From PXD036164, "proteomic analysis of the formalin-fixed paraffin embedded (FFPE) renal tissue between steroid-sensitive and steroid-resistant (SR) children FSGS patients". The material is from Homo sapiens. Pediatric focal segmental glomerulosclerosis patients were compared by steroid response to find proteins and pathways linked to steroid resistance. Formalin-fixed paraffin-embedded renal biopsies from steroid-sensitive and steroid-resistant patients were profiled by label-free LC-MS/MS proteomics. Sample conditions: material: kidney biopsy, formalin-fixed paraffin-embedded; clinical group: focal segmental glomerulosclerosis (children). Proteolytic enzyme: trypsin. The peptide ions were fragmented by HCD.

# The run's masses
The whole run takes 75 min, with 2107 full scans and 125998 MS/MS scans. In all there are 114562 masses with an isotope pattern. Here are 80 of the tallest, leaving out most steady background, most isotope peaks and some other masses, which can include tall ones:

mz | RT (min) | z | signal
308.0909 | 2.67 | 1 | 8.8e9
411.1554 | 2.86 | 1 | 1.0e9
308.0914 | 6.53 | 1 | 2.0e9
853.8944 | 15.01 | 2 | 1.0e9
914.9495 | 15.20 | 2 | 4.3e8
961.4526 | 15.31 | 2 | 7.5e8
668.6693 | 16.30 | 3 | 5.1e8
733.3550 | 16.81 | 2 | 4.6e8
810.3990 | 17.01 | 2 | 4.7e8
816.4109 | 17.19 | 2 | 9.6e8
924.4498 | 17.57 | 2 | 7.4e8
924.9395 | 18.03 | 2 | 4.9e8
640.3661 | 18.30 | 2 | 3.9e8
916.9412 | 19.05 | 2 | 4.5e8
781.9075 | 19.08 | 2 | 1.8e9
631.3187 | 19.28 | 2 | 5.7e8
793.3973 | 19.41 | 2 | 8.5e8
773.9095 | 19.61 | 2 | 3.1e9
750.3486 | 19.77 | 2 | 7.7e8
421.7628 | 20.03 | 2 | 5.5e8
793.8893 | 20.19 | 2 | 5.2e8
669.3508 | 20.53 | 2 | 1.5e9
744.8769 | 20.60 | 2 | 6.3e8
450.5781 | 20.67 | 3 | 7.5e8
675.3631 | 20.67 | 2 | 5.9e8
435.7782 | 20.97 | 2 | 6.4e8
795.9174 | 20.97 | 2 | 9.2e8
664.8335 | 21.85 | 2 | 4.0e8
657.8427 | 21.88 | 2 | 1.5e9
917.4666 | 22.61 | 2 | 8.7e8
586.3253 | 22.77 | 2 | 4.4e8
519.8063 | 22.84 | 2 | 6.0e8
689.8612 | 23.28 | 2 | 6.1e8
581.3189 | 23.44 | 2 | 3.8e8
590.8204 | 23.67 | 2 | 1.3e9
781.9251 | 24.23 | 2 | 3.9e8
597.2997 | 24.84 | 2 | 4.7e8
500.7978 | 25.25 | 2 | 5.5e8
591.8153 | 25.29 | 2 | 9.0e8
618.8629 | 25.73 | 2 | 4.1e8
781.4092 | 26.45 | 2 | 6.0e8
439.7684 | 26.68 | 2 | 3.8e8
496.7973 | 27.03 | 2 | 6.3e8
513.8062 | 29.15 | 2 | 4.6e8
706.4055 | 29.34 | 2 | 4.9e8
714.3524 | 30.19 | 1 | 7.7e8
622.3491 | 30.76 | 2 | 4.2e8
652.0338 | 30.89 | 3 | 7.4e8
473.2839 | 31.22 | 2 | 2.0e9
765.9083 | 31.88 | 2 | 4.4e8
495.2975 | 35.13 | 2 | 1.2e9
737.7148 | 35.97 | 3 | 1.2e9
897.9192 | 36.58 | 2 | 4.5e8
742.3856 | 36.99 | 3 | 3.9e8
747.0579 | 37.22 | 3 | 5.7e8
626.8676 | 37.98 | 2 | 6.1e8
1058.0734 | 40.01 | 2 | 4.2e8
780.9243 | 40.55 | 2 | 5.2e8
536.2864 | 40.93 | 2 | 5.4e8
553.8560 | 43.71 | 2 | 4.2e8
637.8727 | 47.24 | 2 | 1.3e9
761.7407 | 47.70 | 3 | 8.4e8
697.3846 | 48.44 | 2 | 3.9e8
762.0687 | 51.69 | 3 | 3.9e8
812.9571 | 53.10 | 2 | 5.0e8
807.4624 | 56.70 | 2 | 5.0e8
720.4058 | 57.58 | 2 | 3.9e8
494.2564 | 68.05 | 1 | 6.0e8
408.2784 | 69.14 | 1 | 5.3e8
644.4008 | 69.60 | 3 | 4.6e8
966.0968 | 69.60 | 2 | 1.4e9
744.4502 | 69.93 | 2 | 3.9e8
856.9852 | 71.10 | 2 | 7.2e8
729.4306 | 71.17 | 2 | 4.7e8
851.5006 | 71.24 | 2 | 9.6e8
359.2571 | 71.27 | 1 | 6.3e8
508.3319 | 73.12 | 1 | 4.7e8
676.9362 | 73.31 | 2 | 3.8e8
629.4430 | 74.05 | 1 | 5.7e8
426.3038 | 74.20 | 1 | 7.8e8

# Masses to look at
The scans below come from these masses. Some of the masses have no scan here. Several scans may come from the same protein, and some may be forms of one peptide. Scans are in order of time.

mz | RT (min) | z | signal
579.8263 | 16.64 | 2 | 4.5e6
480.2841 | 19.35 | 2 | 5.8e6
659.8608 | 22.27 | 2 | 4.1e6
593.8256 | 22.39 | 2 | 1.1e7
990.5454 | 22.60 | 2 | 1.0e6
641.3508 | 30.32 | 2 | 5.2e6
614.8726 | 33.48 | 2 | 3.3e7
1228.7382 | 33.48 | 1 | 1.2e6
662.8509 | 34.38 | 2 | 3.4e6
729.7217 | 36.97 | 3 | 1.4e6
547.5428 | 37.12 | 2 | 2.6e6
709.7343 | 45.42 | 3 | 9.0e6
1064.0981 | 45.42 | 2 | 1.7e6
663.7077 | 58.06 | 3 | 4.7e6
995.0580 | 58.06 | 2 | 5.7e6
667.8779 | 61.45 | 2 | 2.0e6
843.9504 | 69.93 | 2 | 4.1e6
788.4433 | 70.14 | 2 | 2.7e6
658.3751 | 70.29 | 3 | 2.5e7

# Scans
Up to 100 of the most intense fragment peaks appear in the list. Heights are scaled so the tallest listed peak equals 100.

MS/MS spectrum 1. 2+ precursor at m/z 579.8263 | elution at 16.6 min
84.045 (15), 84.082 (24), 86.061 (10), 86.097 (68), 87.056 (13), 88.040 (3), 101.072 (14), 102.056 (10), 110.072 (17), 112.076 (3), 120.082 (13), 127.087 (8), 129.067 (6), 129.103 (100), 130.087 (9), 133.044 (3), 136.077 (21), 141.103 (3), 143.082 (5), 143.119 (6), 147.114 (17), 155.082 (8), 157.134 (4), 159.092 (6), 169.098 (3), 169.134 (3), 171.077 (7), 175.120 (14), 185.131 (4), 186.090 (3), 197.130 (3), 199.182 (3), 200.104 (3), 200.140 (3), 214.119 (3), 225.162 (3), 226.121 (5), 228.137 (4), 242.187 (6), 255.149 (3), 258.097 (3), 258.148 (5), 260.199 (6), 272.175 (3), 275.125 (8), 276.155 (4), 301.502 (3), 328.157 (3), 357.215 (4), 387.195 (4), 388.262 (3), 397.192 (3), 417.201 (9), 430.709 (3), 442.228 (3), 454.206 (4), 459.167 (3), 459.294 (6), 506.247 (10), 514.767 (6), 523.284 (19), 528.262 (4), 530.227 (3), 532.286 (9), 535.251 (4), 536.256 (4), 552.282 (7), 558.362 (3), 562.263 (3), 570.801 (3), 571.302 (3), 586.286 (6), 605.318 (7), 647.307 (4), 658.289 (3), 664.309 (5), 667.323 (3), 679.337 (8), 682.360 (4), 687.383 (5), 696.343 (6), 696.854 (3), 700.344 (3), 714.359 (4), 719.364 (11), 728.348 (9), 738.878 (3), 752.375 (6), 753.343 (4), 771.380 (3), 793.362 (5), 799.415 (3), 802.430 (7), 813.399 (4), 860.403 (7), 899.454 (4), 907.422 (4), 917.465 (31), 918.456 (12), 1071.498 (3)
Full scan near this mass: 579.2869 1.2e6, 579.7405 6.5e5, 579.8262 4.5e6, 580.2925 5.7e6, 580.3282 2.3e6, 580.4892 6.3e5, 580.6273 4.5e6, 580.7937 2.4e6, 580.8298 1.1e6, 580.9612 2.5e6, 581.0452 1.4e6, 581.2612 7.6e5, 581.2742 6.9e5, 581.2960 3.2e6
Peak assignments: {"y1": 147.114, "y2": 260.199, "y3": 388.262, "y4": 459.294, "y5": 558.362, "y7": 802.430, "y8": 917.465, "y9^2+": 523.284, "b2": 242.187, "b3": 357.215, "b6": 700.344, "b7": 771.380, "b8": 899.454, "y1-H2O": 129.103, "y1-NH3": 130.087, "y9-NH3^2+": 514.767, "b2-NH3": 225.162, "prec-NH3^2+": 571.302, "Imm-E-H2O": 84.045, "Imm-K-NH3": 84.082, "Imm-L/I": 86.097, "Imm-D": 88.040, "Imm-Q": 101.072, "Imm-E": 102.056}
Best match: LKDDEVAQLK
Match confidence: 99%

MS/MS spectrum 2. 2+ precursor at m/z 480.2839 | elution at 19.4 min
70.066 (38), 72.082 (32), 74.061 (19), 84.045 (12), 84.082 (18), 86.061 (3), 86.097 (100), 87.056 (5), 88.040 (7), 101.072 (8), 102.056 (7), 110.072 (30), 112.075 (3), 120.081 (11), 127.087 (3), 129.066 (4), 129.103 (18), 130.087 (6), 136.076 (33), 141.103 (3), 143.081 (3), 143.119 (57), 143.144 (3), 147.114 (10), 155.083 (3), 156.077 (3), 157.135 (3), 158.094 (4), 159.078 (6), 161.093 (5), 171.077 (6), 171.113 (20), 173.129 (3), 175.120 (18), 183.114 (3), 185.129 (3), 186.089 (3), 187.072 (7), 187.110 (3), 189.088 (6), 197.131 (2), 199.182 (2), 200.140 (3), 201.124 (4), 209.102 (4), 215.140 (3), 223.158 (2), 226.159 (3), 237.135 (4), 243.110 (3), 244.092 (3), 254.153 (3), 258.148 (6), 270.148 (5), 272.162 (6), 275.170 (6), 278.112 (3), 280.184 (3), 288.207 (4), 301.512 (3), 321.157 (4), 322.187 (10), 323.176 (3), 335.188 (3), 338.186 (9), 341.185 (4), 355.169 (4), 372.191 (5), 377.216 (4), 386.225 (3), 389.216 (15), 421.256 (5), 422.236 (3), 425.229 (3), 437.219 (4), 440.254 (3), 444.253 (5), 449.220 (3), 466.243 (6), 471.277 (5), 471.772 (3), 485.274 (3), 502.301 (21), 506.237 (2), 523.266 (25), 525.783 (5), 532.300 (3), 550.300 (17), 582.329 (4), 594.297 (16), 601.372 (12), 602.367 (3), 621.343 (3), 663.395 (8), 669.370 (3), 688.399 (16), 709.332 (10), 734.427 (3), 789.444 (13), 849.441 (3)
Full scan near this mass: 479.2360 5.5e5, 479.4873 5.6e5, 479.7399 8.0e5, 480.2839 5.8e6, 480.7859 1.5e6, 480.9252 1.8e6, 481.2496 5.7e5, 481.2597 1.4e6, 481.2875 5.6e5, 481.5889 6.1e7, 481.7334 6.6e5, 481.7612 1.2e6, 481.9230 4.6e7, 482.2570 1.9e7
Peak assignments: {"y1": 147.114, "y2": 275.170, "y3": 389.216, "y4": 502.301, "y5": 601.372, "y6": 688.399, "y7": 789.444, "b2": 171.113, "b3": 272.162, "y1-H2O": 129.103, "y1-NH3": 130.087, "y2-NH3": 258.148, "y3-NH3": 372.191, "y4-NH3": 485.274, "y7-H2O^2+": 386.225, "b3-H2O": 254.153, "b4-H2O": 341.185, "b5-H2O": 440.254, "a2": 143.119, "prec-H2O^2+": 471.277, "prec-NH3^2+": 471.772, "Imm-V": 72.082, "Imm-T": 74.061, "Imm-Q-NH3": 84.045, "Imm-K-NH3": 84.082, "Imm-L/I": 86.097, "Imm-N": 87.056, "Imm-Q": 101.072}
Best match: GLTSVINQK
Match confidence: 99%

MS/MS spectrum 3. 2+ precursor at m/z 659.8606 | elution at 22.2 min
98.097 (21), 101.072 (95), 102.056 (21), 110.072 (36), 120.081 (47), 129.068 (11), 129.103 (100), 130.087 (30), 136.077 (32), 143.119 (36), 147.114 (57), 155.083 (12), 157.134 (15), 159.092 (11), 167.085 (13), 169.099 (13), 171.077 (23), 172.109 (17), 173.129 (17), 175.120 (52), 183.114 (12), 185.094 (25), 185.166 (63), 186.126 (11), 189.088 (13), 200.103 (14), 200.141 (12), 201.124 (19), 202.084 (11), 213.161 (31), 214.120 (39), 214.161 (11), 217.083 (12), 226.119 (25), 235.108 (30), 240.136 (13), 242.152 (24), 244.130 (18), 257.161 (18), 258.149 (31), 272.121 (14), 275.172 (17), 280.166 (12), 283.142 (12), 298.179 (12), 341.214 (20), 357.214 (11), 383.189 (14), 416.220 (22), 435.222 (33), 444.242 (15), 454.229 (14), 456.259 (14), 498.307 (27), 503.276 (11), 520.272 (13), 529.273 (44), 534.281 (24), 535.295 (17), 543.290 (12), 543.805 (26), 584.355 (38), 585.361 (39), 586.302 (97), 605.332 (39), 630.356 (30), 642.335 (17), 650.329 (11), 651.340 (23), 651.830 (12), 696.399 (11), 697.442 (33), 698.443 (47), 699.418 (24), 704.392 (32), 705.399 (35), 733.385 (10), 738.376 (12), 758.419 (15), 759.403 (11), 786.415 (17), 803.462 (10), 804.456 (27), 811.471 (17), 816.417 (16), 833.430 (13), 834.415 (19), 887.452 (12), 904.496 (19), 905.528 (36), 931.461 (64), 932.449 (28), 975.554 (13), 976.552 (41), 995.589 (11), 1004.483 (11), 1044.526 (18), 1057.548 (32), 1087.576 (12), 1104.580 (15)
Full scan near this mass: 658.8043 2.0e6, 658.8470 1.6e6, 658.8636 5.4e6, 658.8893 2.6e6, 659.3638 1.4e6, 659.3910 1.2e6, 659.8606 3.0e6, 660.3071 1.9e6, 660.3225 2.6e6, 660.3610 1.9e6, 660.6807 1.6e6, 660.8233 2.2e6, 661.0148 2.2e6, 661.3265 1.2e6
Peak assignments: none
Best match: unassigned

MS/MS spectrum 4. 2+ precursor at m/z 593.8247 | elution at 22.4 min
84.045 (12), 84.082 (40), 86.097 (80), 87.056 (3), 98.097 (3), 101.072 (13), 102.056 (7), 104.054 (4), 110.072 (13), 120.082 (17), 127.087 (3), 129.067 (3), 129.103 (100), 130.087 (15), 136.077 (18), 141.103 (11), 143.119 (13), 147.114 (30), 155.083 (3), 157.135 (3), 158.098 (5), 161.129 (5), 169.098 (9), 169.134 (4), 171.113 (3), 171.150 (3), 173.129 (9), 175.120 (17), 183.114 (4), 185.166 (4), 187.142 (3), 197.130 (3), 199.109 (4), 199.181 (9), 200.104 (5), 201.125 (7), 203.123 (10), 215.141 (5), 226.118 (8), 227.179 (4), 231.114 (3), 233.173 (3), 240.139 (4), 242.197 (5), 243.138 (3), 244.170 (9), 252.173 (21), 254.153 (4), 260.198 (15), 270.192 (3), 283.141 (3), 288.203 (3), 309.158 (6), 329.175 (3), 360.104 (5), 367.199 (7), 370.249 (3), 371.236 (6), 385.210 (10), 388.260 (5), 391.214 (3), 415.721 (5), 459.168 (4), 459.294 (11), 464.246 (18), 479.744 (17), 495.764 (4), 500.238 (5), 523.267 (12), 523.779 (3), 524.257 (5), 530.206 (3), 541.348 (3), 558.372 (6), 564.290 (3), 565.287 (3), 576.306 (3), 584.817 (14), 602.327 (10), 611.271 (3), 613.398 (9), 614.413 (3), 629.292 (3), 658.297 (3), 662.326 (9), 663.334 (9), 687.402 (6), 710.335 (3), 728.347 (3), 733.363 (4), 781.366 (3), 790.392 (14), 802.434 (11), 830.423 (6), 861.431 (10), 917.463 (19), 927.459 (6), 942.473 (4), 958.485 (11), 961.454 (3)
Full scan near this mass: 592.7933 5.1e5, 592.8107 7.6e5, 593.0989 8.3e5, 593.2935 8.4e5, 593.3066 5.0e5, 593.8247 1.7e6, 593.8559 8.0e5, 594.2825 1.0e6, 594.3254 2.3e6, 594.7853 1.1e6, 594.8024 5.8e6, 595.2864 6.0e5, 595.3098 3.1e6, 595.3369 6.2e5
Relative to scan 1, the neutral mass is about 28.00 Da heavier. The peaks in common include that scan's y1, y2, y3, y4, y7 and y8. Shifted by that mass: that scan's b3 to 385.210, b6 to 728.347.
Peak assignments: {"y1": 147.114, "y2": 260.198, "y3": 388.260, "y4": 459.294, "y6": 687.402, "y7": 802.434, "y8": 917.463, "b3": 385.210, "b4": 500.238, "b6": 728.347, "y1-H2O": 129.103, "y1-NH3": 130.087, "y3-H2O": 370.249, "b2-H2O": 252.173, "b3-H2O": 367.199, "b5-H2O": 611.271, "b6-H2O": 710.335, "prec-H2O^2+": 584.817, "internal-DDE": 360.104, "Imm-E-H2O": 84.045, "Imm-K-NH3": 84.082, "Imm-L/I": 86.097, "Imm-Q": 101.072, "Imm-E": 102.056}
Best match: (fo)-LKDDEVAQLK
Match confidence: 90%

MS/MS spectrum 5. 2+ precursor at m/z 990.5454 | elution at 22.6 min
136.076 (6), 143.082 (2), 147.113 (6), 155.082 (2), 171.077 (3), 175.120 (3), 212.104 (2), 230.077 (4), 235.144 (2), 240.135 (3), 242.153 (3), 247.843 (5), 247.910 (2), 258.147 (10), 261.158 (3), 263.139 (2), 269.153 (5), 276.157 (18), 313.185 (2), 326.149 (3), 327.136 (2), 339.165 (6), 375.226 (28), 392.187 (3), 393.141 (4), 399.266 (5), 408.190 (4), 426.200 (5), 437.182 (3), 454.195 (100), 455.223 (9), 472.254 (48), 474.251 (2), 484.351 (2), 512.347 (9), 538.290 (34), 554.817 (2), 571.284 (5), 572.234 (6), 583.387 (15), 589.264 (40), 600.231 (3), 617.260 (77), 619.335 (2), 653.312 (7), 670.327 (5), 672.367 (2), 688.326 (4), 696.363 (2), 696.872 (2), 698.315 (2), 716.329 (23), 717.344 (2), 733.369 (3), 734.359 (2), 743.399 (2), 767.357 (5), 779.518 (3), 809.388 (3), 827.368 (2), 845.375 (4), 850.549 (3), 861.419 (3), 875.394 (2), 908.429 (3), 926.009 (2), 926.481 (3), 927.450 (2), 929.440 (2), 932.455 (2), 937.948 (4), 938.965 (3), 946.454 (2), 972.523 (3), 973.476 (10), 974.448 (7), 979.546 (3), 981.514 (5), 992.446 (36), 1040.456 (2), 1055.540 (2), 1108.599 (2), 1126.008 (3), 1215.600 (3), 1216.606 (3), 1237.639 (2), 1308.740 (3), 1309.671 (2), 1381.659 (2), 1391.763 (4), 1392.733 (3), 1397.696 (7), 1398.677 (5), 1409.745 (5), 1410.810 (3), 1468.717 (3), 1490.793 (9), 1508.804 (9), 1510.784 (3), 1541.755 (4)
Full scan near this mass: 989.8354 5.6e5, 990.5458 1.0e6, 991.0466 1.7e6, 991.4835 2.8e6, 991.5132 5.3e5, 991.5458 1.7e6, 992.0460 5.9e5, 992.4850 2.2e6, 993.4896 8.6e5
Peak assignments: {"y1": 147.113, "y2": 261.158, "y4": 472.254, "y6": 672.367, "y7": 743.399, "y13": 1397.696, "y14": 1468.717, "b3": 399.266, "b4": 512.347, "b5": 583.387, "b7": 779.518, "b8": 850.549, "b10^2+": 554.817, "b11^2+": 619.335, "b13": 1409.745, "b14": 1508.804, "y4-NH3": 455.223, "b2-NH3": 269.153, "b13-H2O": 1391.763, "b13-NH3": 1392.733, "b13-H2O^2+": 696.363, "b13-NH3^2+": 696.872, "b14-H2O": 1490.793, "a4": 484.351, "prec-H2O^2+": 981.514, "internal-PNN": 326.149}
Best match: E(me)K(me)LIAPVAEEEATVPNNK
Match confidence: 85%

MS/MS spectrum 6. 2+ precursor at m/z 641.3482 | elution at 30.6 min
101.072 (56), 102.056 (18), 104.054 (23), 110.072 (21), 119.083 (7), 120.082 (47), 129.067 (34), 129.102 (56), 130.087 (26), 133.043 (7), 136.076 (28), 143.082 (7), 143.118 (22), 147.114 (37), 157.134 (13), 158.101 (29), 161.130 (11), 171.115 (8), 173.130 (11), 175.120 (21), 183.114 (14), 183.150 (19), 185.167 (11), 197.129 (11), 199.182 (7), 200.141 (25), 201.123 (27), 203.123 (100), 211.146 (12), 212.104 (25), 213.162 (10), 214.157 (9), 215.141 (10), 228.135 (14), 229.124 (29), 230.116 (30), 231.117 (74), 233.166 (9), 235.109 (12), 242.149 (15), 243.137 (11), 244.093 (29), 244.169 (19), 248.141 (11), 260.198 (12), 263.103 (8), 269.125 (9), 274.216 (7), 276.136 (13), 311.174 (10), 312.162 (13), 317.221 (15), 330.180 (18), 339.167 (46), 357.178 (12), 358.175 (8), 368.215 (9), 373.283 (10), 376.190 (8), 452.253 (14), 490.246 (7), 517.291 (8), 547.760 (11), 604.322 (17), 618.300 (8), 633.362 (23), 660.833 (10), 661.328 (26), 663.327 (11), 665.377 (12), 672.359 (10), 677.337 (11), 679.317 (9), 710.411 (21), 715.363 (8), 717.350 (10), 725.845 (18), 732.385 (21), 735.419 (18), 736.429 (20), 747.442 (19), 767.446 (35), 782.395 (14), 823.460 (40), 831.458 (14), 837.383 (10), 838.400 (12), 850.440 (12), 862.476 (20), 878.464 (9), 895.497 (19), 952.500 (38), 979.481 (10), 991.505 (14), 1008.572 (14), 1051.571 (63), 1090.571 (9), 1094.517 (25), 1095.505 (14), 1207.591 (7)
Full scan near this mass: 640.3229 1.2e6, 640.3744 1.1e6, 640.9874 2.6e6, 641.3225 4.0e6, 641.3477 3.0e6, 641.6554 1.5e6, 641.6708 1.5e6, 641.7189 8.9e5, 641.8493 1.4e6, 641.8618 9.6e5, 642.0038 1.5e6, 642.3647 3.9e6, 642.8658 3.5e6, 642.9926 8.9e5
Peak assignments: {"y1": 147.114, "y2": 260.198, "y6": 736.429, "y7": 823.460, "y8": 952.500, "y9": 1051.571, "b2": 231.117, "y1-H2O": 129.102, "y1-NH3": 130.087, "a2": 203.123, "Imm-E": 102.056, "Imm-M": 104.054, "Imm-Y": 136.076}
Best match: MVVESAYE(me)VIK
Match confidence: 50%

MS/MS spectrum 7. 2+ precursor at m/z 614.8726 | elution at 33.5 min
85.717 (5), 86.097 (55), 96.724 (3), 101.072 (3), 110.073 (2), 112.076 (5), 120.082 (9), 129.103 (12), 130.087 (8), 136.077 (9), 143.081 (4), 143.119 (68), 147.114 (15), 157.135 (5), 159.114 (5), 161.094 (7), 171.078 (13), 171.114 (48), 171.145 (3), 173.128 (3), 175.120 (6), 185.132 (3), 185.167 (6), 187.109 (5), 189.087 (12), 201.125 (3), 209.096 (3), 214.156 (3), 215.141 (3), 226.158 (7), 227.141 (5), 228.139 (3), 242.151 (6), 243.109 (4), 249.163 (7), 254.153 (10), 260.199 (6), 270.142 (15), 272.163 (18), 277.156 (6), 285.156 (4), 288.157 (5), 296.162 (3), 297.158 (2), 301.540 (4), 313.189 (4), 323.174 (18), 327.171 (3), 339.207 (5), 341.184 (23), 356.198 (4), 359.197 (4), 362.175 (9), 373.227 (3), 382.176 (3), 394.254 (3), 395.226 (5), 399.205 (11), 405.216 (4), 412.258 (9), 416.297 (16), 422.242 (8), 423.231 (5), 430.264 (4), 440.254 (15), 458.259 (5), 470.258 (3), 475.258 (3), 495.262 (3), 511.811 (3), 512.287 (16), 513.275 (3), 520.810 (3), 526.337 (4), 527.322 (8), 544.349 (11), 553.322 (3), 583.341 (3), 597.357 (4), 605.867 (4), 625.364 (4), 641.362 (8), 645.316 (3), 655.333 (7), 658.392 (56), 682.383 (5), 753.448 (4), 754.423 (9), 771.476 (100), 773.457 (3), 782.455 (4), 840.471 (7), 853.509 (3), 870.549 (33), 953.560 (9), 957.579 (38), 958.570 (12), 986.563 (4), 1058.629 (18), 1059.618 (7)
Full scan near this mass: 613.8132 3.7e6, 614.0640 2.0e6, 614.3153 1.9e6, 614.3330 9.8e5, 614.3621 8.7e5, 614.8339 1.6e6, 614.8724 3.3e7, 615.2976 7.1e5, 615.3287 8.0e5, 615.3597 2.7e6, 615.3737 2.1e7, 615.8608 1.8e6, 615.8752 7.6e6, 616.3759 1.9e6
Compared with scan 2, the neutral mass is about 269.18 Da heavier. The peaks in common include scan 2's b2, b3 and y1. Shifted by that mass: that scan's y2 to 544.349 (y4 here), y3 to 658.392 (y5 here), y4 to 771.476 (y6 here), y5 to 870.549 (y7 here), y6 to 957.579 (y8 here).
Peak assignments: {"y1": 147.114, "y2": 260.199, "y4": 544.349, "y5": 658.392, "y6": 771.476, "y7": 870.549, "y8": 957.579, "y9": 1058.629, "b2": 171.114, "b3": 272.163, "b4": 359.197, "b5": 458.259, "y1-H2O": 129.103, "y1-NH3": 130.087, "y4-H2O": 526.337, "y4-NH3": 527.322, "y5-NH3": 641.362, "y9-H2O^2+": 520.810, "b3-H2O": 254.153, "b4-H2O": 341.184, "b5-H2O": 440.254, "a2": 143.119, "prec-H2O^2+": 605.867, "internal-SV-CO": 159.114, "internal-TS-CO": 161.094, "internal-TS-H2O": 171.078, "internal-SV": 187.109, "internal-TS": 189.087, "internal-LT": 215.141, "internal-NQ": 243.109, "internal-QK(fo)": 285.156, "internal-TSV": 288.157, "internal-INQ": 356.198, "internal-INQK(fo)": 512.287, "Imm-L/I": 86.097, "Imm-Q": 101.072}
Best match: GLTSVINQK(fo)LK
Match confidence: 90%

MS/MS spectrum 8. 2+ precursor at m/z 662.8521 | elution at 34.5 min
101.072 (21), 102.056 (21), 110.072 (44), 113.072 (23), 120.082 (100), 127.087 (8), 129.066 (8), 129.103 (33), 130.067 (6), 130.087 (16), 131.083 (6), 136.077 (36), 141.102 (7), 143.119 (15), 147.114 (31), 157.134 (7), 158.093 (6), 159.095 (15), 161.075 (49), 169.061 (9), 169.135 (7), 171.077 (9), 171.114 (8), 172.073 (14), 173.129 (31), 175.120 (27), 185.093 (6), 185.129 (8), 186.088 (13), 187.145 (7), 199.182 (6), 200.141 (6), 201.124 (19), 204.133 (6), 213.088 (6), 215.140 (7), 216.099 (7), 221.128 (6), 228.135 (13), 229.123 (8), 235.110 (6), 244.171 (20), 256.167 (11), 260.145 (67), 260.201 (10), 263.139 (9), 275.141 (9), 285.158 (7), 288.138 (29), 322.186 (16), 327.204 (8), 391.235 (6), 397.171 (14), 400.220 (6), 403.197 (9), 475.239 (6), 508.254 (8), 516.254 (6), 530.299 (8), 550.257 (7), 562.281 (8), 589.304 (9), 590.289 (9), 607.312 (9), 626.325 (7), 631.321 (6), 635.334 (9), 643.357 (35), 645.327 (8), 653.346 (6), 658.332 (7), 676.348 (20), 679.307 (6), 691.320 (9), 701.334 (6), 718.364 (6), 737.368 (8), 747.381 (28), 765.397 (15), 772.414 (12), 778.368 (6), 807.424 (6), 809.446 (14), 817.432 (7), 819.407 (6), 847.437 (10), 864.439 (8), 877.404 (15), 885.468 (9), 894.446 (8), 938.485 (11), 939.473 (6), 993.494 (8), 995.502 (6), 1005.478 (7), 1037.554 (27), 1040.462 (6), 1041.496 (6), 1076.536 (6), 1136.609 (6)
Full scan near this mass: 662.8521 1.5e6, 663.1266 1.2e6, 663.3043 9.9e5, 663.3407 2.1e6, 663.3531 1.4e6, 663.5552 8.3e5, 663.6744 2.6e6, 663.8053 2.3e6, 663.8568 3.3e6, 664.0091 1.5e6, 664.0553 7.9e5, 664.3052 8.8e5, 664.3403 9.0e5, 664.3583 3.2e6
Peak assignments: {"y1": 147.114, "y2": 260.201, "y7": 809.446, "y8": 938.485, "y9": 1037.554, "y10": 1136.609, "b2": 288.138, "b4": 516.254, "y1-H2O": 129.103, "y1-NH3": 130.087, "a1": 161.075, "a2": 260.145, "Imm-E": 102.056, "Imm-Y": 136.077}
Best match: (cam)-MVVESAYEVIK
Match confidence: 60%
Lower-ranked matches: M(cam)VVESAYEVIK (prob. 10%)
The fragments leave the site open.

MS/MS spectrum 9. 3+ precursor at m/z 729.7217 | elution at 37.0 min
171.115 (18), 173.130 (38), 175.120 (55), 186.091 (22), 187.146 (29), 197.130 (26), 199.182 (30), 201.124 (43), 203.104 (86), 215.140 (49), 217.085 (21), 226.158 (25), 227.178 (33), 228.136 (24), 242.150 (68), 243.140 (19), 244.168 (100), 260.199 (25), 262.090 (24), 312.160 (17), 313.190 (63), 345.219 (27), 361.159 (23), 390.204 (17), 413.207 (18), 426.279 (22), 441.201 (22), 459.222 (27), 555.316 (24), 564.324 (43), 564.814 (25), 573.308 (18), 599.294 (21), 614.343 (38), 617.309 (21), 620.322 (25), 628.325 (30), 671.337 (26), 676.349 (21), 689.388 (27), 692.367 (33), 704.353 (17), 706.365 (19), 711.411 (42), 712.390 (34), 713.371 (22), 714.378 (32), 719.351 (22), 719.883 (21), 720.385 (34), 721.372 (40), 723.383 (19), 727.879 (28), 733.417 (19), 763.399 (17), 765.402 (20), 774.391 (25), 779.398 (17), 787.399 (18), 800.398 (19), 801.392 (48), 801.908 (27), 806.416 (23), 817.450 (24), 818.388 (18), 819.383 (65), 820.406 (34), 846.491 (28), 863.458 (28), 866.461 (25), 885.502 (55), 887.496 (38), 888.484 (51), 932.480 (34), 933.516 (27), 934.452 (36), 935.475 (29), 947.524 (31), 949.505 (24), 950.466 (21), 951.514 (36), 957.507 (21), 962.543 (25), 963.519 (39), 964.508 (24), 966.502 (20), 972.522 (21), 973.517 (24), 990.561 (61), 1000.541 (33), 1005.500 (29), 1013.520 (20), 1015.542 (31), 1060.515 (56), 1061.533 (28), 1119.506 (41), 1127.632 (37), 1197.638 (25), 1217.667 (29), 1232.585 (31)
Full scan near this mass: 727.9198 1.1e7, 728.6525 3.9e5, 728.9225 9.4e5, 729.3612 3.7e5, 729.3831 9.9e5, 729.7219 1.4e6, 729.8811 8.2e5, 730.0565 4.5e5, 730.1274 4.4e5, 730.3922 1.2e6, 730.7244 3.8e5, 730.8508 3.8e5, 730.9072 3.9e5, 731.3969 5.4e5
Peak assignments: {"y2": 244.168, "y3": 345.219, "y6": 733.417, "y9": 990.561, "y10": 1127.632, "y10^2+": 564.324, "b5": 573.308, "b6": 704.353, "b7": 819.383, "b8": 932.480, "b9": 1060.515, "b10^2+": 599.294, "b14^2+": 801.392, "y2-H2O": 226.158, "y4-H2O^2+": 228.136, "y9-NH3": 973.517, "y10-H2O^2+": 555.316, "b13-NH3^2+": 719.351}
Best match: LK(me)GEMMDLQHGSLFLQTPK
Match confidence: 65%
Lower-ranked matches: LKGE(me)MMDLQHGSLFLQTPK (prob. 20%)
The fragments leave the site open.

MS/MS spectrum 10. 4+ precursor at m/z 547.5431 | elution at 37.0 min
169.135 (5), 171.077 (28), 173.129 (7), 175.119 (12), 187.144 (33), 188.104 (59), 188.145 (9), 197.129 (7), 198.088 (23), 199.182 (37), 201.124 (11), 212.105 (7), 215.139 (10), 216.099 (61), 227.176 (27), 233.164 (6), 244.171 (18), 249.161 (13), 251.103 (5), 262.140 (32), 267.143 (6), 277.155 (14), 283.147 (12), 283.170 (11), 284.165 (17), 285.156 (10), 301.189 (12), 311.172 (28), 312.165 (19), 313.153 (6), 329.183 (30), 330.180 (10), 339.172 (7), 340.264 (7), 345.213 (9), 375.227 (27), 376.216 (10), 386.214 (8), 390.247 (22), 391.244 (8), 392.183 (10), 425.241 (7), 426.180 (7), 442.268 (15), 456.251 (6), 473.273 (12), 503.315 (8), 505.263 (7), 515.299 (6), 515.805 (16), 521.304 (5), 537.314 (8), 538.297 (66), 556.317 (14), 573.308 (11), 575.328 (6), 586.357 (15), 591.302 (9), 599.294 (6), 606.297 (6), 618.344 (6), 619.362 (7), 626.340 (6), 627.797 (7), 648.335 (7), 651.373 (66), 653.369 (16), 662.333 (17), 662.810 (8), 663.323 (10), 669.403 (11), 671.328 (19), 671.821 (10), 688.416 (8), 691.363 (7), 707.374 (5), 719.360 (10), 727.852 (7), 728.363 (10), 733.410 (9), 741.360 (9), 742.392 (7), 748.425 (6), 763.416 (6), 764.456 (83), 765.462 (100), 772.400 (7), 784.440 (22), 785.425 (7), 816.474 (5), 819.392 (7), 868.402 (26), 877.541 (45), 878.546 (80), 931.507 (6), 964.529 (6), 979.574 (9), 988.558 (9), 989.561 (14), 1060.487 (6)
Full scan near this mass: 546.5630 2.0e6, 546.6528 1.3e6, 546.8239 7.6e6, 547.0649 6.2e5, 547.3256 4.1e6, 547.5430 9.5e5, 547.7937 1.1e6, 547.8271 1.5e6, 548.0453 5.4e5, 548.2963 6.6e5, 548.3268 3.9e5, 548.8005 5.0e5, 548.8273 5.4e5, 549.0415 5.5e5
Peak assignments: {"y3": 345.213, "y4": 473.273, "y5": 586.357, "y6": 733.410, "y13^2+": 742.392, "b4": 442.268, "b5": 573.308, "b10^2+": 599.294, "b11^2+": 627.797, "b12^2+": 671.328, "b13^2+": 727.852, "y4-NH3": 456.251, "b4-NH3": 425.241, "b12-NH3^2+": 662.810, "b13-NH3^2+": 719.360}
Best match: LK(me)GEMMDLQHGSLFLQTPK
Match confidence: 30%
Lower-ranked matches: LKGE(me)MMDLQHGSLFLQTPK (prob. 10%)
The fragments leave the site open.

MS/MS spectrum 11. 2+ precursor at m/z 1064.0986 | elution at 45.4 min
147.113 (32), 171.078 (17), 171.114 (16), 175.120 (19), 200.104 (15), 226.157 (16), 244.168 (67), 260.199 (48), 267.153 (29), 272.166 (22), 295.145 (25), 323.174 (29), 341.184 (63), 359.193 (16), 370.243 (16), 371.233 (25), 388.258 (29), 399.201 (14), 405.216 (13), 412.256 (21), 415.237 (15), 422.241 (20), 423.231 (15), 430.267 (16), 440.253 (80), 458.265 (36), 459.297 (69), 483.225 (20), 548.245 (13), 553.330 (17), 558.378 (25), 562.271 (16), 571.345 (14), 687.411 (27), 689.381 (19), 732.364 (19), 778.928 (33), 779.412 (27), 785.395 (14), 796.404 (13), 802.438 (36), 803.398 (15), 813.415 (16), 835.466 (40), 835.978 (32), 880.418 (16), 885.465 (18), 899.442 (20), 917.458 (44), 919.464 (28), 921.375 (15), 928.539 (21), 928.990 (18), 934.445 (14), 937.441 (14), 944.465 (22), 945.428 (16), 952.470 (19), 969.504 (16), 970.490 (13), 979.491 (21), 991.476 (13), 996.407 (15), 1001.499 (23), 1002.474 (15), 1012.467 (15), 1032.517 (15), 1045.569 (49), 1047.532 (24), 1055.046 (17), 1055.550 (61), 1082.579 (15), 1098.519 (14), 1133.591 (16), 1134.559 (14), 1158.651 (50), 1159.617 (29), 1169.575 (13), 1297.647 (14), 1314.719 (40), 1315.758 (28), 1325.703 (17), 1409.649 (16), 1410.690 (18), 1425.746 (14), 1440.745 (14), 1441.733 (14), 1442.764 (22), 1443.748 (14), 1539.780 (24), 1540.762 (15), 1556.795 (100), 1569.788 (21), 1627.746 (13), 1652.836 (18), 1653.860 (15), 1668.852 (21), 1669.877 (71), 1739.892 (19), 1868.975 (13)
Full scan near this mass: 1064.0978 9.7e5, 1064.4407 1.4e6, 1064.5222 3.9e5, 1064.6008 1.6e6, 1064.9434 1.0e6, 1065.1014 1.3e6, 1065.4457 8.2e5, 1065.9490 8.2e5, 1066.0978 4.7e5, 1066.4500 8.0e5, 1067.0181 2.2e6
Relative to scan 7, the neutral mass is about 898.45 Da heavier. Recurring here: that scan's b2, b4, b5, y1 and y2.
Peak assignments: {"y1": 147.113, "y2": 260.199, "y3": 388.258, "y4": 459.297, "y6": 687.411, "y7": 802.438, "y8": 917.458, "y9": 1045.569, "y10": 1158.651, "y11": 1314.719, "y12": 1442.764, "y13^2+": 778.928, "y14^2+": 835.466, "b2": 171.114, "b4": 359.193, "b5": 458.265, "b6": 571.345, "b13": 1440.745, "b14": 1569.788, "b14^2+": 785.395, "b15": 1668.852, "b16": 1739.892, "y3-NH3": 371.233, "y8-H2O": 899.442, "y12-NH3": 1425.746, "y13-NH3": 1539.780, "b4-H2O": 341.184, "b5-H2O": 440.253, "b6-H2O": 553.330, "b8-NH3": 796.404, "a3": 244.168, "a5": 430.267, "internal-AQ": 200.104, "internal-NQK(fo)": 399.201, "internal-VAQL": 412.256}
Best match: GLTSVINQK(fo)LKDDEVAQLK
Match confidence: 90%

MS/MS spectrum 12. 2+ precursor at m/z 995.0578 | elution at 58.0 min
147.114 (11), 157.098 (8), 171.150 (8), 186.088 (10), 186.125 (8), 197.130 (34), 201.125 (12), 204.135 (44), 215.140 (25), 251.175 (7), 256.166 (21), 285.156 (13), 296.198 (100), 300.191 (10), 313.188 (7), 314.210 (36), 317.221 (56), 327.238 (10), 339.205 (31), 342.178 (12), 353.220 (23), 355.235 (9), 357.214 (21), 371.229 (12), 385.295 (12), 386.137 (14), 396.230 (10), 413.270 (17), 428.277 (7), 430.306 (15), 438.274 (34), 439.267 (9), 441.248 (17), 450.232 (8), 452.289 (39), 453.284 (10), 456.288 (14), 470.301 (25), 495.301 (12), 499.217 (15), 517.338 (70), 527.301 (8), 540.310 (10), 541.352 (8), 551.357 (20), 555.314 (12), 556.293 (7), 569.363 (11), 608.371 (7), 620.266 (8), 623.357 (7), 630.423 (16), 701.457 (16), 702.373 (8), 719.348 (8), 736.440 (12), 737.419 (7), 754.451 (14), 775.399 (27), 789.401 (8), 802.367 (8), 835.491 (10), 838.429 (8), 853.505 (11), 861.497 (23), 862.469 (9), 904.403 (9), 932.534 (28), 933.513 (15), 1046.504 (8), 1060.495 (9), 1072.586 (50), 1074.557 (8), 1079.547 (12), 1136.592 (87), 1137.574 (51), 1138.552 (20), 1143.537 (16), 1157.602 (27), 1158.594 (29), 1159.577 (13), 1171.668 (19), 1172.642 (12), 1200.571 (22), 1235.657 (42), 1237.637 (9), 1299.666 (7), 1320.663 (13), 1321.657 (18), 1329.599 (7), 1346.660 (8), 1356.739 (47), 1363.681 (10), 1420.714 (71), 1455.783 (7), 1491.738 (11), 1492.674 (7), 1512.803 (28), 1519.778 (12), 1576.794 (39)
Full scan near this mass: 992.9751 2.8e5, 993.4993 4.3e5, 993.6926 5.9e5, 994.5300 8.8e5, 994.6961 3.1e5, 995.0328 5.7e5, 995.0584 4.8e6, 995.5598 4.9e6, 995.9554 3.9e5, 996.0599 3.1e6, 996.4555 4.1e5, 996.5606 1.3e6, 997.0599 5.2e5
Peak assignments: {"y1": 147.114, "y2": 204.135, "y3": 317.221, "y4": 430.306, "y5": 517.338, "y6": 630.423, "y7": 701.457, "y8": 861.497, "y9": 932.534, "y10": 1079.547, "y11": 1136.592, "y12": 1235.657, "y14": 1420.714, "y15": 1519.778, "y16": 1576.794, "b2": 215.140, "b3": 314.210, "b4": 413.270, "b5": 470.301, "b6": 569.363, "b8": 754.451, "b9": 853.505, "y2-H2O": 186.125, "y3-NH3": 300.191, "y11-CH4SO": 1072.586, "y13-NH3": 1346.660, "y14-CH4SO": 1356.739, "b2-H2O": 197.130, "b3-H2O": 296.198, "b5-H2O": 452.289, "b6-H2O": 551.357, "b7-H2O": 608.371, "b8-H2O": 736.440, "b8-NH3": 737.419, "b9-H2O": 835.491, "internal-VG": 157.098, "internal-GQ": 186.088, "internal-TV": 201.125, "internal-VGQ": 285.156, "internal-VGVG": 313.188, "internal-GVGQ": 342.178, "internal-VVGV": 355.235, "internal-TVVG": 357.214, "internal-SILG": 371.229}
Best match: ITVVGVGQVGM(ox)AC(cam)AISILGK
Match confidence: 99%
Probable second peptide in the scan: AIAELGIYPAVDPLDSTSR (2+), giving b3 256.166, y4 450.232, b6 555.314, y7 775.399

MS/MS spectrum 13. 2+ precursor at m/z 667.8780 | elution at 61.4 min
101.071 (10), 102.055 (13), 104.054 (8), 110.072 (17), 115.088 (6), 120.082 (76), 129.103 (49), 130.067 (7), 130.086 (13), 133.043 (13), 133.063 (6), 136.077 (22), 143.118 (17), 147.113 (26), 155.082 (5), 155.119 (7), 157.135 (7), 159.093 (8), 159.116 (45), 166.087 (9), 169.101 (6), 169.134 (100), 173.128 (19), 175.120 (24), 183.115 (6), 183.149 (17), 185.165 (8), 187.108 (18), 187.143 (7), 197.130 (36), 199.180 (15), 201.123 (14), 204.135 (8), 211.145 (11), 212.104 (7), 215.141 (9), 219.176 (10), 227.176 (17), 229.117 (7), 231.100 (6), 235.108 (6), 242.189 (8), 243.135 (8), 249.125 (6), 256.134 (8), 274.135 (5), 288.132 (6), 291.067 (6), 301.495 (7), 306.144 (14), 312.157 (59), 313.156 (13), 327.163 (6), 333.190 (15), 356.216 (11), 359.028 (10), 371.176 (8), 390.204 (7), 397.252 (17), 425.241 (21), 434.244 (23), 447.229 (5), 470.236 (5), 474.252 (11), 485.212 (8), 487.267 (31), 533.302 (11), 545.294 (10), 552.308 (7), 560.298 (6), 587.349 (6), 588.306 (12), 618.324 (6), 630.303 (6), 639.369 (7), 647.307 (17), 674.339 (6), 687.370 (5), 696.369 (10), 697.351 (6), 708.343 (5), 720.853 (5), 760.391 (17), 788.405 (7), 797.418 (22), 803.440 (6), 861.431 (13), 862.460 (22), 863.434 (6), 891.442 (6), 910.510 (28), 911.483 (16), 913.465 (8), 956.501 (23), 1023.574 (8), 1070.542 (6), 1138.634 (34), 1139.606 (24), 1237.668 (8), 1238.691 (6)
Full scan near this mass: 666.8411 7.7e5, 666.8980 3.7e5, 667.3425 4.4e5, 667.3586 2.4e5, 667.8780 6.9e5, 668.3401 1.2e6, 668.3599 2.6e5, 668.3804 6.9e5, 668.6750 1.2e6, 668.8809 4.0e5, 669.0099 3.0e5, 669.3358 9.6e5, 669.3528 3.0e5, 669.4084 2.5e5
Peak assignments: {"y1": 147.113, "y2": 333.190, "y3": 434.244, "y4": 533.302, "y5": 696.369, "y6": 797.418, "y7": 910.510, "y8": 1023.574, "y9": 1138.634, "y10": 1237.668, "b2": 197.130, "b3": 312.157, "b4": 425.241, "b6": 639.369, "y1-H2O": 129.103, "y1-NH3": 130.086, "y6-H2O^2+": 390.204, "a2": 169.134, "Imm-Y": 136.077, "Imm-W": 159.093}
Best match: PVDILTYVTWK
Match confidence: 99%

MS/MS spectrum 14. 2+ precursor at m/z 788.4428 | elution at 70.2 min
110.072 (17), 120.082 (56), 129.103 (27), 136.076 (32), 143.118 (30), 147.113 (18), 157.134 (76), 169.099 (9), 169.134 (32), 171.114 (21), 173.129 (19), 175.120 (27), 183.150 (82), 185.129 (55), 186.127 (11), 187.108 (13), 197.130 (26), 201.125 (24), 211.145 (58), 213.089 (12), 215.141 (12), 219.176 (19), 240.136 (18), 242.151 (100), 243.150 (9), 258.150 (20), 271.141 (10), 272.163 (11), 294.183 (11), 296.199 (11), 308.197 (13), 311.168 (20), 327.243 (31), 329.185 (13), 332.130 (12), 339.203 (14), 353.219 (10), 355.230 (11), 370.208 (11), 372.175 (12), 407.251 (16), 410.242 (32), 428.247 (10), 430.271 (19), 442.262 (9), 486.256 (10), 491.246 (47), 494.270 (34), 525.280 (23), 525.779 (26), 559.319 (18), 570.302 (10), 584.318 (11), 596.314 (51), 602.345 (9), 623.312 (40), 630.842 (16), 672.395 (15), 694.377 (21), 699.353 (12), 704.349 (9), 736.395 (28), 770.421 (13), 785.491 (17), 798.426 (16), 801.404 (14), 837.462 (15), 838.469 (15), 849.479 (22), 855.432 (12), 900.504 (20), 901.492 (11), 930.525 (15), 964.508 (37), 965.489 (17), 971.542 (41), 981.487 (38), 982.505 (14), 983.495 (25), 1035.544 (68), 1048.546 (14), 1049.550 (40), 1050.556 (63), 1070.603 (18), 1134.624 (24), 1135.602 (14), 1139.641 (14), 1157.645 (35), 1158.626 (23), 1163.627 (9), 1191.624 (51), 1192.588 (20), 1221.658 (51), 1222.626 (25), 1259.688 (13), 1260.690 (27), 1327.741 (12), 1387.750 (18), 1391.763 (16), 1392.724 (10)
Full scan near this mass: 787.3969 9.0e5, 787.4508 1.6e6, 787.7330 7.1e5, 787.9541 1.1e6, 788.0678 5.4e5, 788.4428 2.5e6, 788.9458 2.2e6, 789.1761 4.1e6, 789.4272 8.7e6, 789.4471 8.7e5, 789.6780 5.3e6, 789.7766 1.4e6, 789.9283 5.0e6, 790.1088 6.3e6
Peak assignments: {"y1": 147.113, "y4": 494.270, "y5": 623.312, "y6": 736.395, "y7": 849.479, "y8": 964.508, "y9": 1035.544, "y10": 1134.624, "y11": 1221.658, "y13": 1391.763, "b2": 185.129, "b3": 242.151, "b4": 355.230, "b5": 442.262, "y1-H2O": 129.103, "y4-CH4SO": 430.271, "y6-CH4SO": 672.395, "y8-CH4SO": 900.504, "y9-CH4SO": 971.542, "y11-CH4SO": 1157.645, "a2": 157.134, "a4": 327.243}
Best match: AIGLSVADLIESM(ox)LK
Match confidence: 99%

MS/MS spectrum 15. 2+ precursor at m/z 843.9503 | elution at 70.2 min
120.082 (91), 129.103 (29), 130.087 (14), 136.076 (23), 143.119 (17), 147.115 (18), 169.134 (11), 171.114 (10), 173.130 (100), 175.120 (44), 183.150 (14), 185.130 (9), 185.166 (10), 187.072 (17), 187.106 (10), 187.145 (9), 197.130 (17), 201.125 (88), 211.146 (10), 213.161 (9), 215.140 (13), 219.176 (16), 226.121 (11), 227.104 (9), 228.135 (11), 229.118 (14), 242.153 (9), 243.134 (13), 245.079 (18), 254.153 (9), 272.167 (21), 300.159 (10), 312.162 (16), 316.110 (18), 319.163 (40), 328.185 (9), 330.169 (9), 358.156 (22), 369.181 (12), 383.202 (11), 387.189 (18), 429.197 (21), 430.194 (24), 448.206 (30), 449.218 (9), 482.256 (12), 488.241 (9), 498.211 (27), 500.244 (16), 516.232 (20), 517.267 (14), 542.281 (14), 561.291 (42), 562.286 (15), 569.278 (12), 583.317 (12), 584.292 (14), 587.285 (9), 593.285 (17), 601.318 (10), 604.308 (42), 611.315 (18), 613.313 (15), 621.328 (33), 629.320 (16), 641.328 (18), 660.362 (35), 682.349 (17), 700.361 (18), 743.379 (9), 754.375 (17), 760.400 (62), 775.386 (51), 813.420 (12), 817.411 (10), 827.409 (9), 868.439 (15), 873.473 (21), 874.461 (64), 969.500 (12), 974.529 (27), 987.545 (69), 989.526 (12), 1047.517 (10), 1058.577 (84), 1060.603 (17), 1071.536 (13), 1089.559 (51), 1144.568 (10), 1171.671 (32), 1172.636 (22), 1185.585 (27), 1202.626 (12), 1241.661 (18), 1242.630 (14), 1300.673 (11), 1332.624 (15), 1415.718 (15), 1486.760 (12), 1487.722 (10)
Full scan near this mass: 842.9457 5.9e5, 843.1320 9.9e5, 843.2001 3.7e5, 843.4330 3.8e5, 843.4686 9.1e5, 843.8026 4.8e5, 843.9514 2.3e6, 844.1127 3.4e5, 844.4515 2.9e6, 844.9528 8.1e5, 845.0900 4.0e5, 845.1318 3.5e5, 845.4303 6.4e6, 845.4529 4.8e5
Peak assignments: {"y1": 147.115, "y2": 319.163, "y3": 448.206, "y4": 561.291, "y5": 660.362, "y6": 775.386, "y7": 874.461, "y8": 987.545, "y9": 1058.577, "y10": 1171.671, "y12": 1415.718, "y13": 1486.760, "b2": 201.125, "b3": 272.167, "b4": 387.189, "b5": 516.232, "b6": 629.320, "b7": 700.361, "y1-H2O": 129.103, "y1-NH3": 130.087, "y3-H2O": 430.194, "b3-H2O": 254.153, "b4-H2O": 369.181, "b5-H2O": 498.211, "b6-H2O": 611.315, "b7-H2O": 682.349, "a2": 173.130, "a5": 488.241, "internal-LA": 185.130, "internal-LV-CO": 185.166, "internal-AD": 187.072, "internal-LV": 213.161, "internal-EL-CO": 215.140, "internal-EL": 243.134, "internal-DE": 245.079, "internal-LAD": 300.159}
Best match: SLADELALVDVLED(cam)K
Match confidence: 90%

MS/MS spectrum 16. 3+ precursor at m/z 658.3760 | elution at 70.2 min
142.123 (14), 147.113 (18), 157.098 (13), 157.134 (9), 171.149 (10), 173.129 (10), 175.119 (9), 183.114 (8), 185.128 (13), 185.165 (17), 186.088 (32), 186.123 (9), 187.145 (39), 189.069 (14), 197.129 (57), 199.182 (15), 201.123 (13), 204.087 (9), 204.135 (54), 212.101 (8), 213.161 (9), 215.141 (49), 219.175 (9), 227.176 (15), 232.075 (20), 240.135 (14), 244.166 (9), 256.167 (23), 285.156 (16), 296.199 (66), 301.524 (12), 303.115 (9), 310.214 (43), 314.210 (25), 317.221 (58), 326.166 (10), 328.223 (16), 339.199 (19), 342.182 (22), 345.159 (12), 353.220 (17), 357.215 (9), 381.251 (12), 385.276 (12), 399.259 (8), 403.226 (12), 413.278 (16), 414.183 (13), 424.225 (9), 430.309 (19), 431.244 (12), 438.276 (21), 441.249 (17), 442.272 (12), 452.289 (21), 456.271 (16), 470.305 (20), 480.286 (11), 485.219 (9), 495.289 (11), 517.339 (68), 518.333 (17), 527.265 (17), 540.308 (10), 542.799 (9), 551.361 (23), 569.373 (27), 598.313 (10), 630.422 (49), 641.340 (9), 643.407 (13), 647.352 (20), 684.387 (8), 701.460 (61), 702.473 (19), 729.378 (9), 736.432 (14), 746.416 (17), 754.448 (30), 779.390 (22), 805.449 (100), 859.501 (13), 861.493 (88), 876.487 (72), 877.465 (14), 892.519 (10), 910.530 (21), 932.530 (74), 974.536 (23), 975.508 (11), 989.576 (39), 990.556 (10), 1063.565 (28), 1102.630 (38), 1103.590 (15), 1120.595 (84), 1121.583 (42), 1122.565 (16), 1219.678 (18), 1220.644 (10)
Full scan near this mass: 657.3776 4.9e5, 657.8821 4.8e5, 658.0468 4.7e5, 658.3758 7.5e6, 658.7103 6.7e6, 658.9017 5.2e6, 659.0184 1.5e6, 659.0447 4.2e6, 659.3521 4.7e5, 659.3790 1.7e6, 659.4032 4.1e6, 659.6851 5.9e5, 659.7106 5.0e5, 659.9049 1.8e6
Relative to scan 12, this peptide measures about 15.99 Da lighter. The peaks in common include that scan's y2, y3, y4, y5, y6, y7, y8 and y9. Moved by the same mass: scan 12's y10 to 1063.565, y11 to 1120.595, y12 to 1219.678.
Peak assignments: {"y1": 147.113, "y2": 204.135, "y3": 317.221, "y4": 430.309, "y5": 517.339, "y6": 630.422, "y7": 701.460, "y8": 861.493, "y8^2+": 431.244, "y9": 932.530, "y10": 1063.565, "y11": 1120.595, "y12": 1219.678, "b2": 215.141, "b3": 314.210, "b4": 413.278, "b5": 470.305, "b6": 569.373, "b8": 754.448, "b10": 910.530, "y2-H2O": 186.123, "b2-H2O": 197.129, "b3-H2O": 296.199, "b5-H2O": 452.289, "b6-H2O": 551.361, "b8-H2O": 736.432, "b10-H2O": 892.519, "a2": 187.145, "internal-VG": 157.098, "internal-AI-CO": 157.134, "internal-TV-CO": 173.129, "internal-TV-H2O": 183.114, "internal-AI": 185.128, "internal-GQ": 186.088, "internal-GM": 189.069, "internal-IL-CO": 199.182, "internal-TV": 201.123, "internal-IL": 227.176, "internal-AC(cam)": 232.075, "internal-VVG": 256.167, "internal-VGQ": 285.156, "internal-AC(cam)A": 303.115, "internal-GVGQ": 342.182, "internal-C(cam)AI": 345.159, "internal-TVVG": 357.215}
Best match: ITVVGVGQVGMAC(cam)AISILGK
Match confidence: 99%

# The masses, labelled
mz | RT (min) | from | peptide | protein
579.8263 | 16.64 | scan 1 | LKDDEVAQLK | LDHB
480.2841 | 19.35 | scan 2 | GLTSVINQK | LDHB
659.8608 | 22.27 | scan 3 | unlabelled | -
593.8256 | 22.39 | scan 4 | (fo)-LKDDEVAQLK | LDHB
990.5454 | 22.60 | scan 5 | E(me)K(me)LIAPVAEEEATVPNNK | LDHB
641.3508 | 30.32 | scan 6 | MVVESAYE(me)VIK (uncertain) | LDHB, if the peptide is right
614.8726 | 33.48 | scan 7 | GLTSVINQK(fo)LK | LDHB
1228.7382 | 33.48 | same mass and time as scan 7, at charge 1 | GLTSVINQK(fo)LK | LDHB
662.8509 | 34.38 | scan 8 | (cam)-MVVESAYEVIK (uncertain) | LDHB, if the peptide is right
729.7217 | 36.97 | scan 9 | LK(me)GEMMDLQHGSLFLQTPK (site uncertain) | LDHB
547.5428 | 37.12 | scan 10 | LK(me)GEMMDLQHGSLFLQTPK (only a guess) | LDHB, if the peptide is right
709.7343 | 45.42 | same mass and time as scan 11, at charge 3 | GLTSVINQK(fo)LKDDEVAQLK | LDHB
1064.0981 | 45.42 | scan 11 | GLTSVINQK(fo)LKDDEVAQLK | LDHB
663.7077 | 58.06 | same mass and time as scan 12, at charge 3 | ITVVGVGQVGM(ox)AC(cam)AISILGK | LDHB
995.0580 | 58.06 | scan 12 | ITVVGVGQVGM(ox)AC(cam)AISILGK | LDHB
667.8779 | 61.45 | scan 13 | PVDILTYVTWK | LDHB
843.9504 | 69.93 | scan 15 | SLADELALVDVLED(cam)K | LDHB
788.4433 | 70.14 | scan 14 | AIGLSVADLIESM(ox)LK | LDHB
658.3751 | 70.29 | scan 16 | ITVVGVGQVGMAC(cam)AISILGK | LDHB

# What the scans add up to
- Scans 1, 2, 4, 5, 7, 9, 11, 12, 13, 14, 15 and 16: 10 peptides of L-lactate dehydrogenase B chain (LDHB, P07195). These scans cover residues 6-77, 140-150, 252-266 and 300-318 of its 334 residues. Scans 6, 8 and 10 may belong here too.